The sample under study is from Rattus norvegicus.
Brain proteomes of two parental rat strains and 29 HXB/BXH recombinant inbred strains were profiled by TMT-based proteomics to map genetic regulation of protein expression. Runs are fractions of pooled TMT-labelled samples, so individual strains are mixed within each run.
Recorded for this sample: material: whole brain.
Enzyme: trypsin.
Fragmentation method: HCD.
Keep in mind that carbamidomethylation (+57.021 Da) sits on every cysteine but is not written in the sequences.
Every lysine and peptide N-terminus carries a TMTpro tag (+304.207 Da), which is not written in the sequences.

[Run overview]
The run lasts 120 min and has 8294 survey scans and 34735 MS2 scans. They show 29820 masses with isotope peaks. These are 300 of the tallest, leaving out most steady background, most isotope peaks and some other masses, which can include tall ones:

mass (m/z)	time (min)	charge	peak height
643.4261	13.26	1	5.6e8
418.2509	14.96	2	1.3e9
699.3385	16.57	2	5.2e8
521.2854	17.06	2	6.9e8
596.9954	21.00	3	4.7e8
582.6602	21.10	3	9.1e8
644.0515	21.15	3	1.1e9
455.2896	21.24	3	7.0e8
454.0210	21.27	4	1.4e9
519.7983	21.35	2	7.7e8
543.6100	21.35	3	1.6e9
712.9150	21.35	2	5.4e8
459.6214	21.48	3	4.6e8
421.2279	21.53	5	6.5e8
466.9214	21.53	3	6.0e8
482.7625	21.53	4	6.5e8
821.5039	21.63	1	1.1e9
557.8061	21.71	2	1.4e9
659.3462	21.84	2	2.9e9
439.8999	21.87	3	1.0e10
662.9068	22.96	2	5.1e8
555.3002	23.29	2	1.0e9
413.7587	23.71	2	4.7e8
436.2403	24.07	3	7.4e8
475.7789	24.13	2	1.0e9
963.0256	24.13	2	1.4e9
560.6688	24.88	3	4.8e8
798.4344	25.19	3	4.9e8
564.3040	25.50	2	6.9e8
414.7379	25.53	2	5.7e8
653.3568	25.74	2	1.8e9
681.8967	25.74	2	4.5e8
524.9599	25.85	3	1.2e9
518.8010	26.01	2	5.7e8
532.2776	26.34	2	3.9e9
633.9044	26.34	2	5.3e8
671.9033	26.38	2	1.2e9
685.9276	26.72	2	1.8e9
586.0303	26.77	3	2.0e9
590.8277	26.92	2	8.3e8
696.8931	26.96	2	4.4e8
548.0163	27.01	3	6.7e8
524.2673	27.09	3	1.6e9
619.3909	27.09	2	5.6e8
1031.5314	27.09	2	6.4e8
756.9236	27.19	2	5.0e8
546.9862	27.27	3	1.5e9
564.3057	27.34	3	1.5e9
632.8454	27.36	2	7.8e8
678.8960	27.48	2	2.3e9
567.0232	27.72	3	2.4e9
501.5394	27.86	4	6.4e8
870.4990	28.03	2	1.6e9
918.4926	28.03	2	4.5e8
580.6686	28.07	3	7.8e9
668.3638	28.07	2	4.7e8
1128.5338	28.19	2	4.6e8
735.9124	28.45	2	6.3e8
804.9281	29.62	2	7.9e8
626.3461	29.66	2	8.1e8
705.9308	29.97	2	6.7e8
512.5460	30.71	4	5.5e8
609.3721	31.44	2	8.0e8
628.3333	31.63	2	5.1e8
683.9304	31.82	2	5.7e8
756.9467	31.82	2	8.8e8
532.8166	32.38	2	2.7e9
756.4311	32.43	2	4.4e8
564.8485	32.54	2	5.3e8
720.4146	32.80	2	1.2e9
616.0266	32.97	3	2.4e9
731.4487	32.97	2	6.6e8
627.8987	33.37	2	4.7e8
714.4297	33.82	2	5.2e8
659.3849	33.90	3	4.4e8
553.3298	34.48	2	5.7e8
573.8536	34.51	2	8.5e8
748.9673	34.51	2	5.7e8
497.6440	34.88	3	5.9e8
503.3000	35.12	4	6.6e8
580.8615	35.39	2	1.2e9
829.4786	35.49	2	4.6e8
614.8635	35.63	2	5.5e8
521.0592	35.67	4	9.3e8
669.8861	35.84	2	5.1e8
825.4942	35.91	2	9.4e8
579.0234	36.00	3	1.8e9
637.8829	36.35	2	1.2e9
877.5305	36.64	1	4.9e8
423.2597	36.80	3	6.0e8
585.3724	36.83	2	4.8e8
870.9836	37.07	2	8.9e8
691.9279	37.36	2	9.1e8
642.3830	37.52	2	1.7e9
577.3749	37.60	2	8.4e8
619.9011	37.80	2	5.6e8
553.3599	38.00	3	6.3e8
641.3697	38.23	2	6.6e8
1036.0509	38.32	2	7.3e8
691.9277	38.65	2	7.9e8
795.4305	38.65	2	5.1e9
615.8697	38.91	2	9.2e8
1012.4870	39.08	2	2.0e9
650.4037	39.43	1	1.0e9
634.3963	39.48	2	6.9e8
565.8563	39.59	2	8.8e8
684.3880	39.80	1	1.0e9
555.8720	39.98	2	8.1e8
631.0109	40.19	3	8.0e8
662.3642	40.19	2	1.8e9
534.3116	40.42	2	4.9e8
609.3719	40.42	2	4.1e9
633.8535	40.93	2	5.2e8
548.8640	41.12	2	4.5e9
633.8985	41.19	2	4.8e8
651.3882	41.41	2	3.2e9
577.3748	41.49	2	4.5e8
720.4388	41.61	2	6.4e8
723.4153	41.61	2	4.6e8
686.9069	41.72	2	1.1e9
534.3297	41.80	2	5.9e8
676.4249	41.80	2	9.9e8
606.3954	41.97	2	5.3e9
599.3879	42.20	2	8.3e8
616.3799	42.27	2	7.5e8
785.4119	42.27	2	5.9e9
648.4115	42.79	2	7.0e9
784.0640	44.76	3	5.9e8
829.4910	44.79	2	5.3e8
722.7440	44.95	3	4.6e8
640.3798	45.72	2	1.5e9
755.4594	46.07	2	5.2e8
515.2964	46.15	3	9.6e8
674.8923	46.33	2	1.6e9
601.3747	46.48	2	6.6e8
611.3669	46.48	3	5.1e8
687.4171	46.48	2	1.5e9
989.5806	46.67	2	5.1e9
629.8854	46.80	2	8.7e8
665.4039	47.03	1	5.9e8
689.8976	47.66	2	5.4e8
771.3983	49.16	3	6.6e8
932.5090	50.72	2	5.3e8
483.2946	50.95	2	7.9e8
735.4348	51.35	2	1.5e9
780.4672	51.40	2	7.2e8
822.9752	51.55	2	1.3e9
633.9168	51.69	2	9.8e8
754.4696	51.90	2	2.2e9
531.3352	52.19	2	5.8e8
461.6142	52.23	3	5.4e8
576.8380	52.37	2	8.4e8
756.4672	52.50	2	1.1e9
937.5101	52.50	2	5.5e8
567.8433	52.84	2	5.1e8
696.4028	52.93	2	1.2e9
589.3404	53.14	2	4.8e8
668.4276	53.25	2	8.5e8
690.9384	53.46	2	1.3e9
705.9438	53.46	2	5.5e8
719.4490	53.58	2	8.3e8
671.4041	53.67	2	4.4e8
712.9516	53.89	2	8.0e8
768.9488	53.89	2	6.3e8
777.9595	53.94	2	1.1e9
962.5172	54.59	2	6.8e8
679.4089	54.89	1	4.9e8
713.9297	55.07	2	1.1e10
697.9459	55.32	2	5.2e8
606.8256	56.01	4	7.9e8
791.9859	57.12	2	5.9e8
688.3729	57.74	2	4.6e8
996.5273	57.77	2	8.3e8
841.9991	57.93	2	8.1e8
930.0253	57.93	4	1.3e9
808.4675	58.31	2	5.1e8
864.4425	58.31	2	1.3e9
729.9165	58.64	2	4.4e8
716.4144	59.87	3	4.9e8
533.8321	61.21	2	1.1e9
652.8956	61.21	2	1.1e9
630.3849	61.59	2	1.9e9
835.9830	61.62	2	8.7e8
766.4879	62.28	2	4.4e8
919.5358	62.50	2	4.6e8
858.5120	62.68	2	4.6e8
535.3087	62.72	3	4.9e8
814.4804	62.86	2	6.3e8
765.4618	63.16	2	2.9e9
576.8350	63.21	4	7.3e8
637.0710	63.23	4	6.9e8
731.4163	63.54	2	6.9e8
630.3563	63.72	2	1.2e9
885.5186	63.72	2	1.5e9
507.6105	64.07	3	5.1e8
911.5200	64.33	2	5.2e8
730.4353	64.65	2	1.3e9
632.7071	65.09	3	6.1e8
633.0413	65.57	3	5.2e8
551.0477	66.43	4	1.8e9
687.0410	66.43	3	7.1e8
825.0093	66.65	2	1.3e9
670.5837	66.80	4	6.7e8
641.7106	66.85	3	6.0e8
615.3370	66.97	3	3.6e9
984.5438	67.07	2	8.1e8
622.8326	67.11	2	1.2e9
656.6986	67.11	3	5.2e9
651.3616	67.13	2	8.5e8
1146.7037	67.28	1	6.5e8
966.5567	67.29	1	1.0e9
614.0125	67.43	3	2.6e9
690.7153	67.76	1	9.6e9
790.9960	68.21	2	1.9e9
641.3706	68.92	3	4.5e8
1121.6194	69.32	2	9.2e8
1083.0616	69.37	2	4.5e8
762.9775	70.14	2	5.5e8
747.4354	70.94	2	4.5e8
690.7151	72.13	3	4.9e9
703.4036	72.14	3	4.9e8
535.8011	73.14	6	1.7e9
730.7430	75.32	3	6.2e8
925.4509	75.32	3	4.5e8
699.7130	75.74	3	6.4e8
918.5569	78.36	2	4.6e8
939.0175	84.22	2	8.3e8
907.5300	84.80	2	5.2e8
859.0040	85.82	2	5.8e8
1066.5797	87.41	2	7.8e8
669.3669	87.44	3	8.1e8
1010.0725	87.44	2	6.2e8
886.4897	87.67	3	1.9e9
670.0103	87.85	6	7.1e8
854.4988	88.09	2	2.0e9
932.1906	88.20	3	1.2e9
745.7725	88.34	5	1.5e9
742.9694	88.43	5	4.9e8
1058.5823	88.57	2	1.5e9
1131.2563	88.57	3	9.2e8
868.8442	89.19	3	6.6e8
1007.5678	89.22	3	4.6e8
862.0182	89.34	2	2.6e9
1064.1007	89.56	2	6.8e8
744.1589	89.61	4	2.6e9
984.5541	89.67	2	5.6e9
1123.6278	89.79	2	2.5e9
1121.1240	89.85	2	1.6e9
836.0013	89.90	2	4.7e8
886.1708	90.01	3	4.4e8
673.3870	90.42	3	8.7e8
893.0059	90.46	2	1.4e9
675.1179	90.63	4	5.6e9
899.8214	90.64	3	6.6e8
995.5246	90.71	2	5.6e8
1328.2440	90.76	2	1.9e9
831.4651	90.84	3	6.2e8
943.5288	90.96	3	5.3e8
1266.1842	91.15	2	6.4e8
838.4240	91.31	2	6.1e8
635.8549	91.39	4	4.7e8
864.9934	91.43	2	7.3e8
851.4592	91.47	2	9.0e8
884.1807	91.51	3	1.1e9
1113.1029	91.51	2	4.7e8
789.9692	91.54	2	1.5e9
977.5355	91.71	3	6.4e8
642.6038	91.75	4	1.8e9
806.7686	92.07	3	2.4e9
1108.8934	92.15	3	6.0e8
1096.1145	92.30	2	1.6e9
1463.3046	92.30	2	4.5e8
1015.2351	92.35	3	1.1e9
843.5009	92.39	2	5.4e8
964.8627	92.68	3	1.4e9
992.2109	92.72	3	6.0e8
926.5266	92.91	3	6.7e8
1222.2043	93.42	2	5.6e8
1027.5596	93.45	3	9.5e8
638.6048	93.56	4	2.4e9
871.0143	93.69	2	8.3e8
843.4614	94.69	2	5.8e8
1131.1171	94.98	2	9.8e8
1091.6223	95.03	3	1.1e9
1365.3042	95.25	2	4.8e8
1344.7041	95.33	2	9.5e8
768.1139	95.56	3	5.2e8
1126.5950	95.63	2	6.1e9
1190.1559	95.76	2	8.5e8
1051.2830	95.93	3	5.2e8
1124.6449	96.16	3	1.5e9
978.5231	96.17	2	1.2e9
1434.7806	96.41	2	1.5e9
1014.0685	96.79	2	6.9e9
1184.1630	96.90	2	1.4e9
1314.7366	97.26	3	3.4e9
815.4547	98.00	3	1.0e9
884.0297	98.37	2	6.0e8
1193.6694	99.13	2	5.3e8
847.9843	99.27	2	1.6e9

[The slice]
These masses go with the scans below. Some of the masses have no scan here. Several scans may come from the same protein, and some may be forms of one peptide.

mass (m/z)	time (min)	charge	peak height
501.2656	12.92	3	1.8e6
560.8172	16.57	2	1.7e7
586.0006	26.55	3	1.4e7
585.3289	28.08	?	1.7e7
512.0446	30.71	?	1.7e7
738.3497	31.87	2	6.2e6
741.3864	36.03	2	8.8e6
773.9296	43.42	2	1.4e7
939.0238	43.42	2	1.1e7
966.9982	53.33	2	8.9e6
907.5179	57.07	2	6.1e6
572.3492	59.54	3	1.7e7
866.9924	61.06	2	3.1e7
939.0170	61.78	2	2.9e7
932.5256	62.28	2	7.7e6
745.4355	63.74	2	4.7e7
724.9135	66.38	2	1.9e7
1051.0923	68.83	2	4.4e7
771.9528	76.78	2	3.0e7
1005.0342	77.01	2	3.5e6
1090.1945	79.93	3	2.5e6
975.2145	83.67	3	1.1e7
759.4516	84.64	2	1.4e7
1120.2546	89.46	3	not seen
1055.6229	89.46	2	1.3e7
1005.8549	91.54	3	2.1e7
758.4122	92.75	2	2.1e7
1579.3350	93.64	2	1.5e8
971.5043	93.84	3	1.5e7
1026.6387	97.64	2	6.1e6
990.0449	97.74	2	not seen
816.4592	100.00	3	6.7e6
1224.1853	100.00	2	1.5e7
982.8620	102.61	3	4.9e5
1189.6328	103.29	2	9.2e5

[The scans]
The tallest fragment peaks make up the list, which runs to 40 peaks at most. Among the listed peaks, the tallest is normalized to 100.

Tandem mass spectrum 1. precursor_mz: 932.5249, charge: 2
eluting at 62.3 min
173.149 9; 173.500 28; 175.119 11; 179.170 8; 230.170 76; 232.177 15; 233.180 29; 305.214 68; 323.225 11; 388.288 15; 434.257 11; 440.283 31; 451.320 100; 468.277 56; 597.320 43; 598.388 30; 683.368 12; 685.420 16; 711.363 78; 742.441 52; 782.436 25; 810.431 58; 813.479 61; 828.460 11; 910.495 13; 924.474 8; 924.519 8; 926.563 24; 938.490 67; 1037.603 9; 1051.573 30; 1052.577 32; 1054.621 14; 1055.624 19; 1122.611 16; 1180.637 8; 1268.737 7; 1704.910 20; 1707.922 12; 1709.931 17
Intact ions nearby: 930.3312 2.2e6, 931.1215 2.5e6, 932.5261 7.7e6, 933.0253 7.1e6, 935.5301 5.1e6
Fragment assignments:
451.320	y1
598.388	y2
685.420	y3
742.441	y4
813.479	y5
926.563	y6
1054.621	y7
468.277	b1
597.320	b2
711.363	b3
810.431	b4
938.490	b5
1051.573	b6
1122.611	b7
1037.603	y7-NH3
440.283	a1
683.368	a3
782.436	a4
910.495	a5
305.214	cleaved tag
1052.577	b6 M+1
Best hit: YENVQIAGSFK (confident)

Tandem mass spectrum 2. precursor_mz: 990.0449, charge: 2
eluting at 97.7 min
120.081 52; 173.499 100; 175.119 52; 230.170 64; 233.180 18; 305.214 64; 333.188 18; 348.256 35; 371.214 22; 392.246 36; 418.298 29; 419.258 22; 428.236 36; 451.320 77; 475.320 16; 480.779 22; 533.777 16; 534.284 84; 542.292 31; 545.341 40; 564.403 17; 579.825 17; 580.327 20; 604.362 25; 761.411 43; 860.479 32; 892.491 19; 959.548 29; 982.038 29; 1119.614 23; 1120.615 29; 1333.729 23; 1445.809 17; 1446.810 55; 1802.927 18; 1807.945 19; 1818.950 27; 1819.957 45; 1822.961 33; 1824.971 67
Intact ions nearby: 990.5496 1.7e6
Fragment assignments:
175.119	y1
333.188	y3
545.341	y5
892.491	y8
1119.614	y10
1445.809	y13
419.258	b1
534.284	b2
761.411	b4
860.479	b5
959.548	b6
120.081	imm. F
305.214	cleaved tag
1120.615	y10 M+1
Best hit: NDINVVQAFEVLASR (confident)

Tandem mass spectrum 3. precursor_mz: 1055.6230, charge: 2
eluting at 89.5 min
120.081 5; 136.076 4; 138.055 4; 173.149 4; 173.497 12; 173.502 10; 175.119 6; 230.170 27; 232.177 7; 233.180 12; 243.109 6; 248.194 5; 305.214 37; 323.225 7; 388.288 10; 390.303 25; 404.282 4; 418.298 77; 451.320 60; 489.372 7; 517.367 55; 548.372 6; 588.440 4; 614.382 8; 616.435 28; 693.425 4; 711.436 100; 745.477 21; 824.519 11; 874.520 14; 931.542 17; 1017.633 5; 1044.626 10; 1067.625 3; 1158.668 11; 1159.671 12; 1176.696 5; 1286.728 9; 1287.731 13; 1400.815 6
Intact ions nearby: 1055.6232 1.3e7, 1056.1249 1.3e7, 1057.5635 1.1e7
Fragment assignments:
451.320	y1
614.382	y2
711.436	y3
824.519	y4
418.298	b1
517.367	b2
616.435	b3
745.477	b4
874.520	b5
931.542	b6
1044.626	b7
1158.668	b8
1286.728	b9
693.425	y3-H2O
390.303	a1
489.372	a2
588.440	a3
243.109	internal NQ
136.076	imm. Y
305.214	cleaved tag
1159.671	b8 M+1
1287.731	b9 M+1
Best hit: LVVEEGLNQLPYK (confident)

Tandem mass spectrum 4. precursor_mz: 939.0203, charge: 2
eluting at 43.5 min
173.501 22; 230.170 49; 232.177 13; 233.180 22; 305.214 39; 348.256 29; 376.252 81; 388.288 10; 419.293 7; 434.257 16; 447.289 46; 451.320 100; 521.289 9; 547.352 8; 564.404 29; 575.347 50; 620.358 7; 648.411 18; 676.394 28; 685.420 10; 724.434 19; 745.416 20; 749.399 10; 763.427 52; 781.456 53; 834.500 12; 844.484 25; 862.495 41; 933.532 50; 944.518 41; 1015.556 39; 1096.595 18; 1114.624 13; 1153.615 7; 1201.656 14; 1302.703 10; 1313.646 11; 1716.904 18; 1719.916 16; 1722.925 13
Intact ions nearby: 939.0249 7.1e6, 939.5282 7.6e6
Fragment assignments:
451.320	y1
564.404	y2
724.434	y3
781.456	y4
944.518	y5
1015.556	y6
1114.624	y7
1201.656	y8
1302.703	y9
376.252	b1
447.289	b2
575.347	b3
676.394	b4
763.427	b5
862.495	b6
933.532	b7
1096.595	b8
1153.615	b9
1313.646	b10
745.416	b5-H2O
844.484	b6-H2O
348.256	a1
419.293	a2
547.352	a3
834.500	a6
305.214	cleaved tag
Best hit: AAQTSVAYGCIK (confident)

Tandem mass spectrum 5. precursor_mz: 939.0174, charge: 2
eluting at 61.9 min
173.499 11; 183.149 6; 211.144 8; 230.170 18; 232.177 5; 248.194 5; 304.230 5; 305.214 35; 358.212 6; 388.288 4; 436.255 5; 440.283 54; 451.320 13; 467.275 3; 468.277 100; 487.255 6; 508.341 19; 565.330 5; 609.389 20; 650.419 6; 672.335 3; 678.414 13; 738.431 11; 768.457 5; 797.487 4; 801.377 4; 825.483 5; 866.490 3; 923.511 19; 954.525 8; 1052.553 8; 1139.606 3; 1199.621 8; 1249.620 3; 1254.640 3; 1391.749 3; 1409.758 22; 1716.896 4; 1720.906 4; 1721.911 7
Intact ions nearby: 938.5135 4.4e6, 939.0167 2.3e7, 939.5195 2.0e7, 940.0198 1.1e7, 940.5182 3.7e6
Fragment assignments:
451.320	y1
508.341	y2
609.389	y3
738.431	y4
866.490	y5
923.511	y6
1052.553	y7
1199.621	y8
1409.758	y10
468.277	b1
565.330	b2
678.414	b3
825.483	b4
954.525	b5
1139.606	b7
1391.749	y10-H2O
440.283	a1
650.419	a3
797.487	a4
183.149	internal PL-CO
211.144	internal PL
358.212	internal PLF
487.255	internal PLFE
672.335	internal PLFEGQ
305.214	cleaved tag
Best hit: YPLFEGQETGK (confident)

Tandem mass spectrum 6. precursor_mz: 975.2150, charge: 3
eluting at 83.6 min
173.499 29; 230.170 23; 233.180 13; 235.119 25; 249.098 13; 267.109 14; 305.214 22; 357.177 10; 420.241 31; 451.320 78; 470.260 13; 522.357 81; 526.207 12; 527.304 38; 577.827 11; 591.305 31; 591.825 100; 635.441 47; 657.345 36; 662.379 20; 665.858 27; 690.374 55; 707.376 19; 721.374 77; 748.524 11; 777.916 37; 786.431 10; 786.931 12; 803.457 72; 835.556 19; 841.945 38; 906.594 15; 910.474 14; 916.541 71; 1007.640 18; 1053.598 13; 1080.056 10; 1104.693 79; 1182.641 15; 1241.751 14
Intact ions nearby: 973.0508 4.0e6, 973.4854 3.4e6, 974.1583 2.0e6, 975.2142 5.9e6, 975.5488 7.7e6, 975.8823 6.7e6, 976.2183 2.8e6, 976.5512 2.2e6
Fragment assignments:
451.320	y1
522.357	y2
635.441	y3
748.524	y4
835.556	y5
906.594	y6
1007.640	y7
1104.693	y8
1241.751	y9
420.241	b1
591.305	b3
690.374	b4
803.457	b5
916.541	b6
1053.598	b7
527.304	b7 2+
1182.641	b8
591.825	b8 2+
657.345	b9 2+
721.374	b10 2+
777.916	b11 2+
841.945	b12 2+
910.474	b13 2+
786.431	b5-NH3
1080.056	b17-NH3 2+
662.379	a4
235.119	internal HP
249.098	internal HE-H2O
267.109	internal HE
357.177	internal PTAS
470.260	internal PTASL
526.207	internal HEMQ
305.214	cleaved tag
Best hit: DGNVLLHEMQIQHPTASLIAK (possible) or DGNVLLHEMQIQHPTASIIAK (possible)
These differ only by I and L, which have the same mass.

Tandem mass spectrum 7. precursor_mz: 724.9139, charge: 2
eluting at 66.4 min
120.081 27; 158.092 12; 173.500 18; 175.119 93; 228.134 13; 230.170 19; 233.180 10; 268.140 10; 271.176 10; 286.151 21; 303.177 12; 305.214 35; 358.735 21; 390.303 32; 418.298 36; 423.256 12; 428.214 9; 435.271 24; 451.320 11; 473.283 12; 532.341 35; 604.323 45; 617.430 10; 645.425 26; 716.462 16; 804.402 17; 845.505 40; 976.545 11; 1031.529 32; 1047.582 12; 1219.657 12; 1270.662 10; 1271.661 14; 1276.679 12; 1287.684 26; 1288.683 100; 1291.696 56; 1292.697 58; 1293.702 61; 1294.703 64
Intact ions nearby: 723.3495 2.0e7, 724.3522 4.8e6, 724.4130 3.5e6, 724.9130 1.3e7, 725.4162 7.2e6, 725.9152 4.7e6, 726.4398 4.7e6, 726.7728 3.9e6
Fragment assignments:
175.119	y1
303.177	y2
473.283	y4
604.323	y5
804.402	y7
1031.529	y9
418.298	b1
532.341	b2
645.425	b3
716.462	b4
845.505	b5
976.545	b6
1047.582	b7
158.092	y1-NH3
286.151	y2-NH3
390.303	a1
617.430	a3
228.134	internal NI
428.214	internal NIAE
305.214	cleaved tag
Best hit: INIAEMAVQR (confident)

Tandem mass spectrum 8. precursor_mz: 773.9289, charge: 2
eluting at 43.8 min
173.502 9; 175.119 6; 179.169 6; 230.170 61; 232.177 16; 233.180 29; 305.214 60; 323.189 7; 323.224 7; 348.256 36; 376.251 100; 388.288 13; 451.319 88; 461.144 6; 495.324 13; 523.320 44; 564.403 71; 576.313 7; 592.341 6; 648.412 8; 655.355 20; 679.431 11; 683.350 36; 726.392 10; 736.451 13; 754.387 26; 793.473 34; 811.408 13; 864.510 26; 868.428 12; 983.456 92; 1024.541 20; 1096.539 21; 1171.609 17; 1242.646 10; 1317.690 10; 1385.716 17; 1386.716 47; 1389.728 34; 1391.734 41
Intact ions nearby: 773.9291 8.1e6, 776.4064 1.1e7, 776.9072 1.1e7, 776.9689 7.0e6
Fragment assignments:
451.319	y1
564.403	y2
679.431	y3
736.451	y4
793.473	y5
864.510	y6
1024.541	y7
1171.609	y8
376.251	b1
523.320	b2
683.350	b3
754.387	b4
811.408	b5
868.428	b6
983.456	b7
1096.539	b8
348.256	a1
495.324	a2
655.355	a3
726.392	a4
305.214	cleaved tag
Best hit: AFCAGGDIK (confident)

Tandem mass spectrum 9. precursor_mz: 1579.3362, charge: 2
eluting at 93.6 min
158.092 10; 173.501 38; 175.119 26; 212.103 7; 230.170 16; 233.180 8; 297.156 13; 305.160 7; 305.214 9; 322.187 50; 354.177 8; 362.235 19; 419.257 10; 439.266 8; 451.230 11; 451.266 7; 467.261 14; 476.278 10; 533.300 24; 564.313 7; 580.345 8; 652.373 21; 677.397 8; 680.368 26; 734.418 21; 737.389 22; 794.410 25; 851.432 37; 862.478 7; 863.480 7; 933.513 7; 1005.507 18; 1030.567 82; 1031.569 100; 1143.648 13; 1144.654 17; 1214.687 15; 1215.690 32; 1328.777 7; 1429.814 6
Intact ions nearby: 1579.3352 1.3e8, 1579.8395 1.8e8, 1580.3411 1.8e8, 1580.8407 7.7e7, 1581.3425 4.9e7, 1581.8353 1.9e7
Fragment assignments:
175.119	y1
322.187	y2
451.230	y3
564.313	y4
677.397	y5
734.418	y6
862.478	y7
933.513	y8
1030.567	y9
1143.648	y10
1214.687	y11
362.235	b1
419.257	b2
476.278	b3
533.300	b4
680.368	b5
737.389	b6
794.410	b7
851.432	b8
1005.507	b10
158.092	y1-NH3
305.160	y2-NH3
652.373	a5
212.103	internal GGP
297.156	internal PAQ
354.177	internal PAQG
467.261	internal PAQGL
580.345	internal PAQGLI
305.214	cleaved tag
863.480	y7 M+1
1031.569	y9 M+1
1144.654	y10 M+1
Best hit: GGGGFGGGPGPGGLQSGQTIALPAQGLIEFR (confident)

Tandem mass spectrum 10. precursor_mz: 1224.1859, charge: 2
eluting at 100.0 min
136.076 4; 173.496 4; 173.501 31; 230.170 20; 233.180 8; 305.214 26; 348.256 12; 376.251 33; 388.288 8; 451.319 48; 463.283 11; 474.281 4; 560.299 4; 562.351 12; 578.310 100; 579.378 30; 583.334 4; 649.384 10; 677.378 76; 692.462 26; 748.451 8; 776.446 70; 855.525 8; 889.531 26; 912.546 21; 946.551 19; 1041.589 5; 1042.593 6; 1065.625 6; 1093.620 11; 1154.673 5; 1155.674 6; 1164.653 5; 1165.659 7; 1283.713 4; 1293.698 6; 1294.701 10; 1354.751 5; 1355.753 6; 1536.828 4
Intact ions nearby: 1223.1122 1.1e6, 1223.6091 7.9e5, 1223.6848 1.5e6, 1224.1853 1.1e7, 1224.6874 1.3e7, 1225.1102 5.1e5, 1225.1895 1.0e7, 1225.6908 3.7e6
Fragment assignments:
451.319	y1
579.378	y2
692.462	y3
855.525	y4
912.546	y5
1041.589	y6
1154.673	y7
1283.713	y8
1354.751	y9
376.251	b1
463.283	b2
578.310	b3
677.378	b4
776.446	b5
889.531	b6
946.551	b7
1093.620	b8
1164.653	b9
1293.698	b10
562.351	y2-NH3
560.299	b3-H2O
348.256	a1
649.384	a4
748.451	a5
1065.625	a8
136.076	imm. Y
305.214	cleaved tag
1042.593	y6 M+1
1155.674	y7 M+1
1165.659	b9 M+1
1294.701	b10 M+1
1355.753	y9 M+1
Best hit: ASDVVLGFAELEGYLQK (confident)

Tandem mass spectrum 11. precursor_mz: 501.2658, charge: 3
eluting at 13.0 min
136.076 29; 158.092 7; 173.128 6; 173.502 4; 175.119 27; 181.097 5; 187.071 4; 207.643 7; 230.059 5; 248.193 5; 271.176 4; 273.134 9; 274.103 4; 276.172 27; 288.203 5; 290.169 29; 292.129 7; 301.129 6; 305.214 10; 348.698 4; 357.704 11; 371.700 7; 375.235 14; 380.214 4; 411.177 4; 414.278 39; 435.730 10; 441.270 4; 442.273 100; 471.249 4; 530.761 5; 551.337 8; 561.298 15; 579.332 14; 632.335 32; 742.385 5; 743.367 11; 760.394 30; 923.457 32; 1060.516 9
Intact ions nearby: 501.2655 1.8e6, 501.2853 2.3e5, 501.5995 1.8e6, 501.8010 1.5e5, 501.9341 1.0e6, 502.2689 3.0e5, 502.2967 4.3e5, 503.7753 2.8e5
Fragment assignments:
175.119	y1
288.203	y2
375.235	y3
561.298	y5
632.335	y6
760.394	y7
923.457	y8
1060.516	y9
530.761	y9 2+
442.273	b1
579.332	b2
290.169	b2 2+
371.700	b3 2+
435.730	b4 2+
471.249	b5 2+
158.092	y1-NH3
271.176	y2-NH3
743.367	y7-NH3
414.278	a1
551.337	a2
187.071	internal GE
273.134	internal HY-CO
274.103	internal GES
292.129	internal YQ
301.129	internal HY
136.076	imm. Y
305.214	cleaved tag
Best hit: HHYQAGESLR (confident)

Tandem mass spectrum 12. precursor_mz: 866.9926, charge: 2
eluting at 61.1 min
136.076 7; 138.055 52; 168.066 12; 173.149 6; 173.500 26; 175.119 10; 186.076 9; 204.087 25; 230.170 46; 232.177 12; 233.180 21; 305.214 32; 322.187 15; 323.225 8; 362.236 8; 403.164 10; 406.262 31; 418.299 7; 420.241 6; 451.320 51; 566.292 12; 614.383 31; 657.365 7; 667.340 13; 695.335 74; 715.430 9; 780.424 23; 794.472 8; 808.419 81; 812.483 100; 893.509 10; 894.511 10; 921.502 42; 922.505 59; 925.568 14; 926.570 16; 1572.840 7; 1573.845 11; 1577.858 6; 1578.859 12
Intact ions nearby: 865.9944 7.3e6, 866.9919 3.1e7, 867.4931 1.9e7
Fragment assignments:
451.320	y1
614.383	y2
715.430	y3
812.483	y4
925.568	y5
406.262	b1
566.292	b2
695.335	b3
808.419	b4
921.502	b5
794.472	y4-H2O
667.340	a3
780.424	a4
893.509	a5
403.164	internal CEL
136.076	imm. Y
305.214	cleaved tag
894.511	a5 M+1
926.570	y5 M+1
Best hit: TCELLPTYK (confident)

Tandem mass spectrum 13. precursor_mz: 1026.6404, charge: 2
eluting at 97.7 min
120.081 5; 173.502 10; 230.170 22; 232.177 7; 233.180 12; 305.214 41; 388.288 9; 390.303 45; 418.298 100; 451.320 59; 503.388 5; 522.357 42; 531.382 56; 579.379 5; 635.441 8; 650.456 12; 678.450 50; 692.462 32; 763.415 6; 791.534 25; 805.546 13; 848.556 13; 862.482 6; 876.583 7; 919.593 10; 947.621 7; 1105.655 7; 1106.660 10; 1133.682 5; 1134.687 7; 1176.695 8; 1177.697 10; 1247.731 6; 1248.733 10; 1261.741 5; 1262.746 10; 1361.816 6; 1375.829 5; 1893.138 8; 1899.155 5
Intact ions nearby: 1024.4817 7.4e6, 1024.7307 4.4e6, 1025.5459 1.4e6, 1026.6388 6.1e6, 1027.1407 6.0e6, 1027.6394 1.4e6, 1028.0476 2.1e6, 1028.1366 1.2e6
Fragment assignments:
451.320	y1
522.357	y2
635.441	y3
692.462	y4
805.546	y5
876.583	y6
947.621	y7
1133.682	y9
1261.741	y11
418.298	b1
531.382	b2
678.450	b3
791.534	b4
848.556	b5
919.593	b6
1105.655	b8
1176.695	b9
1247.731	b10
390.303	a1
503.388	a2
650.456	a3
120.081	imm. F
305.214	cleaved tag
1177.697	b9 M+1
1248.733	b10 M+1
Best hit: ILFLGAGEAALGIAK (confident)

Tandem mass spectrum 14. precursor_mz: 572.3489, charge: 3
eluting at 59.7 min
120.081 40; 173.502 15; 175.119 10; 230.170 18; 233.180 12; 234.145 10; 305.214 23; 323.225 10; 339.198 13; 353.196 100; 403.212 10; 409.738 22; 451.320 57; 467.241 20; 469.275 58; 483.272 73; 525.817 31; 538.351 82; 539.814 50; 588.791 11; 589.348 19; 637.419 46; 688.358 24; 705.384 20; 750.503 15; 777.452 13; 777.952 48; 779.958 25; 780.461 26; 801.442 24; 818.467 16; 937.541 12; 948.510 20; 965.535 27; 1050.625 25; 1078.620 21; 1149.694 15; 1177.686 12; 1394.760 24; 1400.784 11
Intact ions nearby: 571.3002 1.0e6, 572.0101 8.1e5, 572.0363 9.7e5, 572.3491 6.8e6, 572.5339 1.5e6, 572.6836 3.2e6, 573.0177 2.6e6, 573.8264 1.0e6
Fragment assignments:
451.320	y1
538.351	y2
637.419	y3
750.503	y4
705.384	b3
353.196	b3 2+
818.467	b4
409.738	b4 2+
965.535	b5
483.272	b5 2+
1078.620	b6
539.814	b6 2+
1177.686	b7
589.348	b7 2+
688.358	b3-NH3
801.442	b4-NH3
948.510	b5-NH3
937.541	a5
1050.625	a6
1149.694	a7
120.081	imm. F
305.214	cleaved tag
Best hit: REDLFIVSK (possible) or RDELFIVSK (unlikely)
More than one peptide fits the precursor and some of the fragments.

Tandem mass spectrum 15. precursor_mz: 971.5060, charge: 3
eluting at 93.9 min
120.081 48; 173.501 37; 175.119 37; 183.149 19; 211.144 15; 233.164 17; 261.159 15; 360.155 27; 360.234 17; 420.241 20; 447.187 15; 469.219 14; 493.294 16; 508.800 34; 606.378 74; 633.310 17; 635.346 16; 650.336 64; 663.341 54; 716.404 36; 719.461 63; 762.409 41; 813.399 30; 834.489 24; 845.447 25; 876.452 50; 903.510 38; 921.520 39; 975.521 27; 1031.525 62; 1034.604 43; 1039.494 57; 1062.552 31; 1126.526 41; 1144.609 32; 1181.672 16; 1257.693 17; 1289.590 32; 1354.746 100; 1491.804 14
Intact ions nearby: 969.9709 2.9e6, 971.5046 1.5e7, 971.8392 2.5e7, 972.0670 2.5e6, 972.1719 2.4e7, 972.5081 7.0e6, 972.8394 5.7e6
Fragment assignments:
175.119	y1
716.404	y7
845.447	y8
1031.525	y9
1144.609	y10
1257.693	y11
1354.746	y12
1491.804	y13
420.241	b1
663.341	b3
762.409	b4
876.452	b5
975.521	b6
1062.552	b7
635.346	a3
183.149	internal PL-CO
211.144	internal PL
360.155	internal PFD
447.187	internal SPFD
120.081	imm. F
Best hit: DGWVNVSPFDHPLIWEGNASLVR (confident)

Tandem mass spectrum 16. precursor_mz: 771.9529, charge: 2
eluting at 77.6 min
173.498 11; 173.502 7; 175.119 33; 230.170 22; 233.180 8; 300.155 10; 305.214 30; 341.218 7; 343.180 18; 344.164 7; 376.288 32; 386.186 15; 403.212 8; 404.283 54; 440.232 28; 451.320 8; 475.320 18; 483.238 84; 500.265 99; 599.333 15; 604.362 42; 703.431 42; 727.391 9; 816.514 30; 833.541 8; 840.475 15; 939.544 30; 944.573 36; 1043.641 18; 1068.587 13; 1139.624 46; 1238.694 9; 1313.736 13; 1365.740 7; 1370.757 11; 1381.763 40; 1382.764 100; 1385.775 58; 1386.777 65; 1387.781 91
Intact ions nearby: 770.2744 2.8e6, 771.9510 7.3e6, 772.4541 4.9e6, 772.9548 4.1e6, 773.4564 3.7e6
Fragment assignments:
175.119	y1
403.212	y3
500.265	y4
599.333	y5
727.391	y6
840.475	y7
939.544	y8
1068.587	y9
1139.624	y10
404.283	b1
475.320	b2
604.362	b3
703.431	b4
816.514	b5
944.573	b6
1043.641	b7
386.186	y3-NH3
483.238	y4-NH3
376.288	a1
300.155	internal AEV
341.218	internal VLQ
305.214	cleaved tag
Best hit: VAEVLQVPPMR (confident)

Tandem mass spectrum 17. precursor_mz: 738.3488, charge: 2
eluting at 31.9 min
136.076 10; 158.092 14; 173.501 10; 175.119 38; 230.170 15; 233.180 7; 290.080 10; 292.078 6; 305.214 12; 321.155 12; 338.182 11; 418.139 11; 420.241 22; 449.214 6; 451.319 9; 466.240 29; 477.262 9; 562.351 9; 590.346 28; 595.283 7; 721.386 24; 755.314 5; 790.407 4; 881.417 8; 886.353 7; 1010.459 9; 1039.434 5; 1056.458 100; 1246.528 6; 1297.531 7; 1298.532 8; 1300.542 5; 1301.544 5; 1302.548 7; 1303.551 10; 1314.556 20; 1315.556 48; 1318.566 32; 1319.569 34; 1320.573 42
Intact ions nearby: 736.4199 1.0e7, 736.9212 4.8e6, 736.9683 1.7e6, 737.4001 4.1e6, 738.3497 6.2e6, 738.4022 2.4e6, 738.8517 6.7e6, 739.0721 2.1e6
Fragment assignments:
175.119	y1
338.182	y2
466.240	y3
595.283	y4
755.314	y5
886.353	y6
1056.458	y8
420.241	b1
477.262	b2
590.346	b3
721.386	b4
881.417	b5
1010.459	b6
158.092	y1-NH3
321.155	y2-NH3
449.214	y3-NH3
1039.434	y8-NH3
562.351	a3
290.080	internal CE
292.078	internal MC
418.139	internal CEQ
136.076	imm. Y
305.214	cleaved tag
Best hit: DGLMCEQYR (confident)

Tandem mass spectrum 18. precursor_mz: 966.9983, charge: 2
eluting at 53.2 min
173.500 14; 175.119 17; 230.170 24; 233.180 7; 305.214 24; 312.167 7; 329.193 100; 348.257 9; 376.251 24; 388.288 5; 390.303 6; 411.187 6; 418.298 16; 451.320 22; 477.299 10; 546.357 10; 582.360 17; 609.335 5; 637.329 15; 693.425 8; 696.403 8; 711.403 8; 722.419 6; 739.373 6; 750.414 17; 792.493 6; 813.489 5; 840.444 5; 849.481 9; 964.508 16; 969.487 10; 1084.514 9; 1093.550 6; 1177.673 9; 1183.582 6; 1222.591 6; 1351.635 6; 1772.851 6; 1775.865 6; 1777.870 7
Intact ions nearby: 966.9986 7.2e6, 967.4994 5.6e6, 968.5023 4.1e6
Fragment assignments:
451.320	y1
582.360	y2
711.403	y3
840.444	y4
969.487	y5
1084.514	y6
1183.582	y7
376.251	b1
477.299	b2
637.329	b3
750.414	b4
849.481	b5
964.508	b6
1093.550	b7
1222.591	b8
1351.635	b9
348.257	a1
609.335	a3
722.419	a4
305.214	cleaved tag
Best hit: ATCLVDEEEMK (confident)

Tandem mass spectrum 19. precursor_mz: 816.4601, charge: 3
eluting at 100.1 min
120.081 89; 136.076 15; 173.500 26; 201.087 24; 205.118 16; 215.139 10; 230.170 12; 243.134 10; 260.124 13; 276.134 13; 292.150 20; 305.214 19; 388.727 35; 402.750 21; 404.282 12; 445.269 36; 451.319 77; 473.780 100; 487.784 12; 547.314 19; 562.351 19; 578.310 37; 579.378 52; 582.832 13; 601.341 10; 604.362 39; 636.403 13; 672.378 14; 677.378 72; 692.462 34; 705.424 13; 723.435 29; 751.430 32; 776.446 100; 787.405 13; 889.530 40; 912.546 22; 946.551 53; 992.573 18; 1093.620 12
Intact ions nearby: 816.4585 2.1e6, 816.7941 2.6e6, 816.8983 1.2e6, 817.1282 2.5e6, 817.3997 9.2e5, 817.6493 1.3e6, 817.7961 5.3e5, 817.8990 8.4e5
The same neutral mass as scan 10, in a different charge state and at about the same time. Recurring here: scan 10's b5, b6, b7, b8, y1, y2, y3 and y5.
Fragment assignments:
451.319	y1
579.378	y2
692.462	y3
912.546	y5
578.310	b3
677.378	b4
776.446	b5
889.530	b6
946.551	b7
1093.620	b8
562.351	y2-NH3
445.269	b2-H2O
201.087	internal AE
215.139	internal EL-CO
243.134	internal EL
276.134	internal GFA
120.081	imm. F
136.076	imm. Y
305.214	cleaved tag
Best hit: ASDVVLGFAELEGYLQK (confident)

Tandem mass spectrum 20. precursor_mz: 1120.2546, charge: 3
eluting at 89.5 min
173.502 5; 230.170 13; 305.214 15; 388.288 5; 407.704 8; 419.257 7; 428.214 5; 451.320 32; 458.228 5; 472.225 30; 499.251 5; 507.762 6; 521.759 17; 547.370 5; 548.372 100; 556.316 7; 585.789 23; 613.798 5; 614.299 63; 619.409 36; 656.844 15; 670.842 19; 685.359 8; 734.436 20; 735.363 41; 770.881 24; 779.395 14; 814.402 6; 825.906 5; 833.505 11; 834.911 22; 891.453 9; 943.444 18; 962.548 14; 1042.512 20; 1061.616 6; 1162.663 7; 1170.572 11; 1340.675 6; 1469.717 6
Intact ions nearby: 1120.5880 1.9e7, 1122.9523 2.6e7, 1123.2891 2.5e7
Fragment assignments:
451.320	y1
548.372	y2
619.409	y3
734.436	y4
833.505	y5
962.548	y6
1061.616	y7
1162.663	y8
419.257	b1
556.316	b2
685.359	b3
814.402	b4
407.704	b4 2+
943.444	b5
472.225	b5 2+
1042.512	b6
521.759	b6 2+
1170.572	b7
585.789	b7 2+
614.299	b8 2+
1340.675	b9
670.842	b9 2+
1469.717	b10
735.363	b10 2+
770.881	b11 2+
834.911	b12 2+
891.453	b13 2+
825.906	b12-H2O 2+
428.214	internal QGLE
305.214	cleaved tag
Best hit: NHEEEVQGLEAQIASSGLTVEVDAPK (confident)

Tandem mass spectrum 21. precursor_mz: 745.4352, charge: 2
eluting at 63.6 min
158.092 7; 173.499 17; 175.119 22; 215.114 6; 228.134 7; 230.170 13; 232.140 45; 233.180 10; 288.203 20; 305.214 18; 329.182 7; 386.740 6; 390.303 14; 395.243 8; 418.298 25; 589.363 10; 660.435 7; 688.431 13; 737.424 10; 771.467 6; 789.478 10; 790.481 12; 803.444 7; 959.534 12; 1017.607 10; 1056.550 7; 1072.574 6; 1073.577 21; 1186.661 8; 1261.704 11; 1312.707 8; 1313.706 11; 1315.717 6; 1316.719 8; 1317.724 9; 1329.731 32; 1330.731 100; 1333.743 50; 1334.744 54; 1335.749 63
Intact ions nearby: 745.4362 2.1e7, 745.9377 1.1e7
Fragment assignments:
175.119	y1
232.140	y2
1072.574	y10
418.298	b1
589.363	b3
688.431	b4
789.478	b5
158.092	y1-NH3
215.114	y2-NH3
771.467	b5-H2O
390.303	a1
660.435	a4
329.182	internal TLN
305.214	cleaved tag
Best hit: LNGVTLNLEGR (confident)

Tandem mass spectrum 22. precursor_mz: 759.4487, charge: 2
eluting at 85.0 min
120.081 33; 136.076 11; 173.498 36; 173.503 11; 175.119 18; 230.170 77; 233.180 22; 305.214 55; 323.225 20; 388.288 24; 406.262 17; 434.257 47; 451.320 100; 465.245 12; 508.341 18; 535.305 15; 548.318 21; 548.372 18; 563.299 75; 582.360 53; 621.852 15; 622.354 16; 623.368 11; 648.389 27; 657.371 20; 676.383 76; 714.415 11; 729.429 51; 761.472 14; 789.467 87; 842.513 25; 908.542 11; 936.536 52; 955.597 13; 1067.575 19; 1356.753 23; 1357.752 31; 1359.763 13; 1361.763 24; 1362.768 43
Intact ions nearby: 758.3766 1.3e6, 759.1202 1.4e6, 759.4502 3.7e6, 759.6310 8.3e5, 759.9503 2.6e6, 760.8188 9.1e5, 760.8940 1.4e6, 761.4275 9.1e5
Fragment assignments:
451.320	y1
582.360	y2
729.429	y3
842.513	y4
955.597	y5
434.257	b1
563.299	b2
676.383	b3
789.467	b4
936.536	b5
1067.575	b6
406.262	a1
535.305	a2
648.389	a3
761.472	a4
908.542	a5
120.081	imm. F
305.214	cleaved tag
Best hit: EELLFMK (confident)

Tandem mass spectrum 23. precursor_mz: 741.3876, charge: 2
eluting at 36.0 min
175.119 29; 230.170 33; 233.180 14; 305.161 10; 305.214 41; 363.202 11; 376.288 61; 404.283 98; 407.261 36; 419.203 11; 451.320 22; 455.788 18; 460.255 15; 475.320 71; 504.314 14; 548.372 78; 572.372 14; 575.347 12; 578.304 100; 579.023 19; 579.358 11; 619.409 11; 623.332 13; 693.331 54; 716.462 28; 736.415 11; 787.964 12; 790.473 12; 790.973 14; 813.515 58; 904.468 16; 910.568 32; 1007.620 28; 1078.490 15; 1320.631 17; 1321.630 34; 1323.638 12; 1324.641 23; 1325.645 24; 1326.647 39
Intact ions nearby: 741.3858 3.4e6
Fragment assignments:
175.119	y1
578.304	y5
693.331	y6
1078.490	y10
404.283	b1
575.347	b3
904.468	b6
305.161	y2-NH3
419.203	y3-NH3
376.288	a1
305.214	cleaved tag
Best hit: VNGVDDAANFR (confident)

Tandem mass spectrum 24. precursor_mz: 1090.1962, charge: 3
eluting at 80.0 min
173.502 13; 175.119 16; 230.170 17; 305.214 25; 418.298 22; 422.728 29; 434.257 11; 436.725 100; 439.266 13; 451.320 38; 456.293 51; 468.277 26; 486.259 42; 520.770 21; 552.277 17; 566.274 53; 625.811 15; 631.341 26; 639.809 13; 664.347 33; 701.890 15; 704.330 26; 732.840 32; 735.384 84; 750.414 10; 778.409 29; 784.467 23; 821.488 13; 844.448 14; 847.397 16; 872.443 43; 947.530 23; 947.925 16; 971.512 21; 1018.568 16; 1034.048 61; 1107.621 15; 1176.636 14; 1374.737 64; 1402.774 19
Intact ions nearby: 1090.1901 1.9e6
Fragment assignments:
175.119	y1
456.293	y4
784.467	y8
947.530	y9
1018.568	y10
1176.636	y12
1374.737	y14
434.257	b1
664.347	b3
735.384	b4
872.443	b5
436.725	b5 2+
971.512	b6
486.259	b6 2+
566.274	b7 2+
639.809	b8 2+
704.330	b9 2+
732.840	b10 2+
947.925	b14 2+
439.266	y4-NH3
844.448	a5
305.214	cleaved tag
Best hit: ETEAHVCFEGLDSDPTGTAYGASIPLAR (confident)

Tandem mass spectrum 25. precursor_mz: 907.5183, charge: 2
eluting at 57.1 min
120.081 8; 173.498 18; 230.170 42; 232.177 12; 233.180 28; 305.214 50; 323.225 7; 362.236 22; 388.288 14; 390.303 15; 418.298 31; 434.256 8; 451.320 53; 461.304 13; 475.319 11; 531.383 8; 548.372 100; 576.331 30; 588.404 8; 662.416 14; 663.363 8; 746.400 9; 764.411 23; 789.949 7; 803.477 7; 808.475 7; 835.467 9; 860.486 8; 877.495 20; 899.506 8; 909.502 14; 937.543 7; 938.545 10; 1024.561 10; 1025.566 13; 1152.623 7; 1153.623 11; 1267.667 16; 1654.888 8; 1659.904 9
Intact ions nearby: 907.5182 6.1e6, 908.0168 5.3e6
Fragment assignments:
451.320	y1
548.372	y2
662.416	y3
937.543	y5
362.236	b1
461.304	b2
576.331	b3
663.363	b4
764.411	b5
877.495	b6
1024.561	b7
1152.623	b8
746.400	b5-H2O
120.081	imm. F
305.214	cleaved tag
1025.566	b7 M+1
Best hit: GVDSTIFQNPK (confident)

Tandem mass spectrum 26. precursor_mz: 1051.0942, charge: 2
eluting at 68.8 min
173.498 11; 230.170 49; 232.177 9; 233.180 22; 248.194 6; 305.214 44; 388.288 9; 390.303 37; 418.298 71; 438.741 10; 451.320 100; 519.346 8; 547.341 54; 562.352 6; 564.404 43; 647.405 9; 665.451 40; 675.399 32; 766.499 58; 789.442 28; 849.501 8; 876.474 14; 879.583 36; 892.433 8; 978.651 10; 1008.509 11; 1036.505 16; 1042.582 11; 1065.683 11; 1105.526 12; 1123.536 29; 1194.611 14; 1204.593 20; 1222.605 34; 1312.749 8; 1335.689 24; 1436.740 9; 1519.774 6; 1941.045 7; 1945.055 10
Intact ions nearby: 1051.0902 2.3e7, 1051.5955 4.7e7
Fragment assignments:
451.320	y1
564.404	y2
665.451	y3
766.499	y4
879.583	y5
978.651	y6
1065.683	y7
1312.749	y9
418.298	b1
547.341	b2
675.399	b3
789.442	b4
876.474	b5
1036.505	b6
1123.536	b7
1222.605	b8
1335.689	b9
1436.740	b10
1105.526	b7-H2O
1204.593	b8-H2O
1519.774	b11-H2O
390.303	a1
519.346	a2
647.405	a3
1008.509	a6
1194.611	a8
1042.582	prec-NH3 2+
305.214	cleaved tag
Best hit: LEQNSCSVITTLK (confident)

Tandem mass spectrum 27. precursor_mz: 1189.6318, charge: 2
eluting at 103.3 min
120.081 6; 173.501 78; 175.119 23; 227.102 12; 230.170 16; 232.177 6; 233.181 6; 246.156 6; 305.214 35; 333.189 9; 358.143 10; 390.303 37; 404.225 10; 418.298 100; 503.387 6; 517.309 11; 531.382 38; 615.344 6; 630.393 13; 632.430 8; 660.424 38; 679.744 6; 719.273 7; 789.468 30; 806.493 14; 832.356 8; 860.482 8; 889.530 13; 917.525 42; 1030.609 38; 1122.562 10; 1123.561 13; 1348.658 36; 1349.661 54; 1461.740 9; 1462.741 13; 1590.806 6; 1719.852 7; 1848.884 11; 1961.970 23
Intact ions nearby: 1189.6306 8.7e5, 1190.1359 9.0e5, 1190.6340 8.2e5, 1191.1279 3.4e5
Fragment assignments:
175.119	y1
246.156	y2
333.189	y3
404.225	y4
517.309	y5
630.393	y6
860.482	y8
1122.562	y10
1348.658	y12
1461.740	y13
418.298	b1
531.382	b2
660.424	b3
789.468	b4
917.525	b5
1030.609	b6
390.303	a1
503.387	a2
632.430	a3
889.530	a5
227.102	internal PE
358.143	internal PEM
719.273	internal PEMMTE
305.214	cleaved tag
1123.561	y10 M+1
1349.661	y12 M+1
1462.741	y13 M+1
Best hit: LLEEQLPEMMTELLASAR (confident)

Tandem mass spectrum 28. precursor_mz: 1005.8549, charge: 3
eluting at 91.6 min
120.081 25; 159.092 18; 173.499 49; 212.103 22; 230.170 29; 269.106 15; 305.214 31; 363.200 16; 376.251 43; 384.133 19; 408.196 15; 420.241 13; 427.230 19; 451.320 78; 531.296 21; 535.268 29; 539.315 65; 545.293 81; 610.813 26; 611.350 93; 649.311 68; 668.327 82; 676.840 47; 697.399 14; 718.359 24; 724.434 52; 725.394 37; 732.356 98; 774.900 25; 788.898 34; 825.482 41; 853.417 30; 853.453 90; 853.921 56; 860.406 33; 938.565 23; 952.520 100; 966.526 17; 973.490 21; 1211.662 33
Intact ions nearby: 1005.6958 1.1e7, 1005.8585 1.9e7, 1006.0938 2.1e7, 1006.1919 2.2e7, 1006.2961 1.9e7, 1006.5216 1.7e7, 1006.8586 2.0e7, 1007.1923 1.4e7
Fragment assignments:
451.320	y1
611.350	y2
724.434	y3
825.482	y4
938.565	y5
1211.662	y8
376.251	b1
539.315	b2
725.394	b3
853.453	b4
952.520	b5
545.293	b6 2+
610.813	b7 2+
668.327	b8 2+
732.356	b9 2+
788.898	b10 2+
853.417	b11 2+
697.399	a3
269.106	internal HM
384.133	internal HMD
159.092	imm. W
305.214	cleaved tag
853.921	b11 2+ M+1
Best hit: AYWQVHMDQLEVGSELTLCK (confident)

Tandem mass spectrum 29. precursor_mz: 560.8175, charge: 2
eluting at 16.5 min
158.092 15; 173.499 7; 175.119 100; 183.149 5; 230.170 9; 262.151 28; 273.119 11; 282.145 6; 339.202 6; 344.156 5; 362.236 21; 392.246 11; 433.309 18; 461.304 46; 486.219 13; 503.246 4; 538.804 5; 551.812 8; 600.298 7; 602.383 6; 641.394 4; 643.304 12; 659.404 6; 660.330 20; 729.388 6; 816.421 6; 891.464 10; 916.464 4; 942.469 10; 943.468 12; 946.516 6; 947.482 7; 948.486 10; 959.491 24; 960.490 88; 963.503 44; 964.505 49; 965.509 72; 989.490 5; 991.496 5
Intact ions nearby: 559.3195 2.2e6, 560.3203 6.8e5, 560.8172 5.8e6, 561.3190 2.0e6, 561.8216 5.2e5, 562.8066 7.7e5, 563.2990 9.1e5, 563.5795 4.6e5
Fragment assignments:
175.119	y1
282.145	y5 2+
660.330	y6
362.236	b1
461.304	b2
659.404	b4
946.516	b7
158.092	y1-NH3
273.119	y2-NH3
344.156	y3-NH3
643.304	y6-NH3
641.394	b4-H2O
433.309	a2
551.812	prec-H2O 2+
486.219	internal PTTAD
Best hit: GVPTTADR (confident)

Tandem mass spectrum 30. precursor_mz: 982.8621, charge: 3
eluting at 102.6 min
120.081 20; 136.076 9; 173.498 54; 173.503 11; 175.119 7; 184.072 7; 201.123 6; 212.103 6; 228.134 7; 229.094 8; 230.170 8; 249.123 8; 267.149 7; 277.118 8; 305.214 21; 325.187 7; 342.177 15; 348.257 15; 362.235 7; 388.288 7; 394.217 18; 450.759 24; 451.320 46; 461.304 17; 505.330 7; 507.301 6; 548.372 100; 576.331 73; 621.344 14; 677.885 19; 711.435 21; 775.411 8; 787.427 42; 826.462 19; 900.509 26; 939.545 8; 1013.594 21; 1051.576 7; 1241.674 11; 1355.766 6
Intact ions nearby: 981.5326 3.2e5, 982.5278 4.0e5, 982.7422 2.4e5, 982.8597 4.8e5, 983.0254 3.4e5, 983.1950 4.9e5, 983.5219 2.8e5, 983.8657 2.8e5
Fragment assignments:
451.320	y1
548.372	y2
711.435	y3
826.462	y4
939.545	y5
362.235	b1
461.304	b2
576.331	b3
787.427	b5
900.509	b6
1013.594	b7
1241.674	b9
212.103	internal PN
228.134	internal NL
229.094	internal NN
249.123	internal TF
277.118	internal FE
325.187	internal PNL
342.177	internal INN
120.081	imm. F
136.076	imm. Y
305.214	cleaved tag
Best hit: GVDPNLINNLETFFELDYPK (confident)

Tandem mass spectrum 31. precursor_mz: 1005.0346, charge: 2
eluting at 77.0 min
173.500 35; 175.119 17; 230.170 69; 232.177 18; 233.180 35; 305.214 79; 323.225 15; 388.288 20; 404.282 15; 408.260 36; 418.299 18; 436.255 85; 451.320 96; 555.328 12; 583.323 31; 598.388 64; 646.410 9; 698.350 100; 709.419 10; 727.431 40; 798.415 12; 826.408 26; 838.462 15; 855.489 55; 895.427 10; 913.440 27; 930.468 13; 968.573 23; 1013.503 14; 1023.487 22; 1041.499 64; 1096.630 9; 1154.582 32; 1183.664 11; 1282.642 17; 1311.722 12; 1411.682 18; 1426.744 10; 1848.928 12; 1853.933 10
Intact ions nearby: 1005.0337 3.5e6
Fragment assignments:
451.320	y1
598.388	y2
727.431	y3
855.489	y4
968.573	y5
1096.630	y6
1183.664	y7
1311.722	y8
1426.744	y9
436.255	b1
583.323	b2
698.350	b3
826.408	b4
913.440	b5
1041.499	b6
1154.582	b7
1282.642	b8
1411.682	b9
709.419	y3-H2O
838.462	y4-NH3
895.427	b5-H2O
1023.487	b6-H2O
408.260	a1
555.328	a2
798.415	a4
1013.503	a6
305.214	cleaved tag
Best hit: MFDQSQIQEFK (confident)

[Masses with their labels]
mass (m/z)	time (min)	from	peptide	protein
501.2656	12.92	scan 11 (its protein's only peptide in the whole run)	HHYQAGESLR	Sez6l2 (rests on one peptide)
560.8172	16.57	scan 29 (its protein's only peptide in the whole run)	GVPTTADR	Slc6a4 (rests on one peptide)
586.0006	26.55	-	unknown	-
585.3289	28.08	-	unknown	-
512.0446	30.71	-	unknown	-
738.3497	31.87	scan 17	DGLMCEQYR	Exoc3
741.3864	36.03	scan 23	VNGVDDAANFR	Myo1b
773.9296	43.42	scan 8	AFCAGGDIK	Hibch
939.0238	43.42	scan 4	AAQTSVAYGCIK	Rars1
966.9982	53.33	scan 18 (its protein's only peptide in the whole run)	ATCLVDEEEMK	Itih1 (rests on one peptide)
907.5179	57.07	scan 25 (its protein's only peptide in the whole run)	GVDSTIFQNPK	Ascc1 (rests on one peptide)
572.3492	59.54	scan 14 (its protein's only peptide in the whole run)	REDLFIVSK (uncertain)	Akr1b7, if the peptide is right (rests on one peptide)
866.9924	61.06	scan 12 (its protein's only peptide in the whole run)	TCELLPTYK	Serpinb9 (rests on one peptide)
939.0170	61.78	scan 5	YPLFEGQETGK	Gars1
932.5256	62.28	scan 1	YENVQIAGSFK	Sdsl
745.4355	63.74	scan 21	LNGVTLNLEGR	Cntnap1
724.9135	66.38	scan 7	INIAEMAVQR	Cntnap1
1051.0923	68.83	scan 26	LEQNSCSVITTLK	Wdfy1
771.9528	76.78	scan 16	VAEVLQVPPMR	Ndufv2
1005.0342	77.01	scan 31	MFDQSQIQEFK	Myl12b (or a close relative)
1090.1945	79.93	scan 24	ETEAHVCFEGLDSDPTGTAYGASIPLAR	Suox
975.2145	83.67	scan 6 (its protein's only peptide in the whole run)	DGNVLLHEMQIQHPTASLIAK (I or L uncertain)	Cct6a (rests on one peptide)
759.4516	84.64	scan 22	EELLFMK	Krt18 (or a close relative)
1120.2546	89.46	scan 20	NHEEEVQGLEAQIASSGLTVEVDAPK	Krt18 (or a close relative)
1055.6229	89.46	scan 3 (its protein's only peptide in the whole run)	LVVEEGLNQLPYK	Uprt (rests on one peptide)
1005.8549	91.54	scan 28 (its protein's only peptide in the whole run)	AYWQVHMDQLEVGSELTLCK	Ctsd (rests on one peptide)
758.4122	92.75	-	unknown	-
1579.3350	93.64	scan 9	GGGGFGGGPGPGGLQSGQTIALPAQGLIEFR	Purb
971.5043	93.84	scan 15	DGWVNVSPFDHPLIWEGNASLVR	Sdsl
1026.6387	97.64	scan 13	ILFLGAGEAALGIAK	Me2
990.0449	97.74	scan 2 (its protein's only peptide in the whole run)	NDINVVQAFEVLASR	Rab7b (rests on one peptide)
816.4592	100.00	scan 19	ASDVVLGFAELEGYLQK	Galm
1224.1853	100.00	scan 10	ASDVVLGFAELEGYLQK	Galm
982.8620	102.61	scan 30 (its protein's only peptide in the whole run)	GVDPNLINNLETFFELDYPK	Ugcg (rests on one peptide)
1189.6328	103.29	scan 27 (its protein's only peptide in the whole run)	LLEEQLPEMMTELLASAR	Ctif (rests on one peptide)

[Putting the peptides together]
- Scans 1 and 15: 2 peptides of Serine dehydratase-like (Sdsl, A0A6N3IN21). These scans cover residues 38-48 and 134-156 of its 329 residues.
- Scans 7 and 21: 2 peptides of Contactin-associated protein 1 (Cntnap1, P97846). These scans cover residues 333-342 and 937-947 of its 1381 residues.
- Scans 20 and 22: 2 peptides of Keratin, type I cytoskeletal 18 (Krt18, Q5BJY9). These scans cover residues 201-207 and 209-234 of its 423 residues.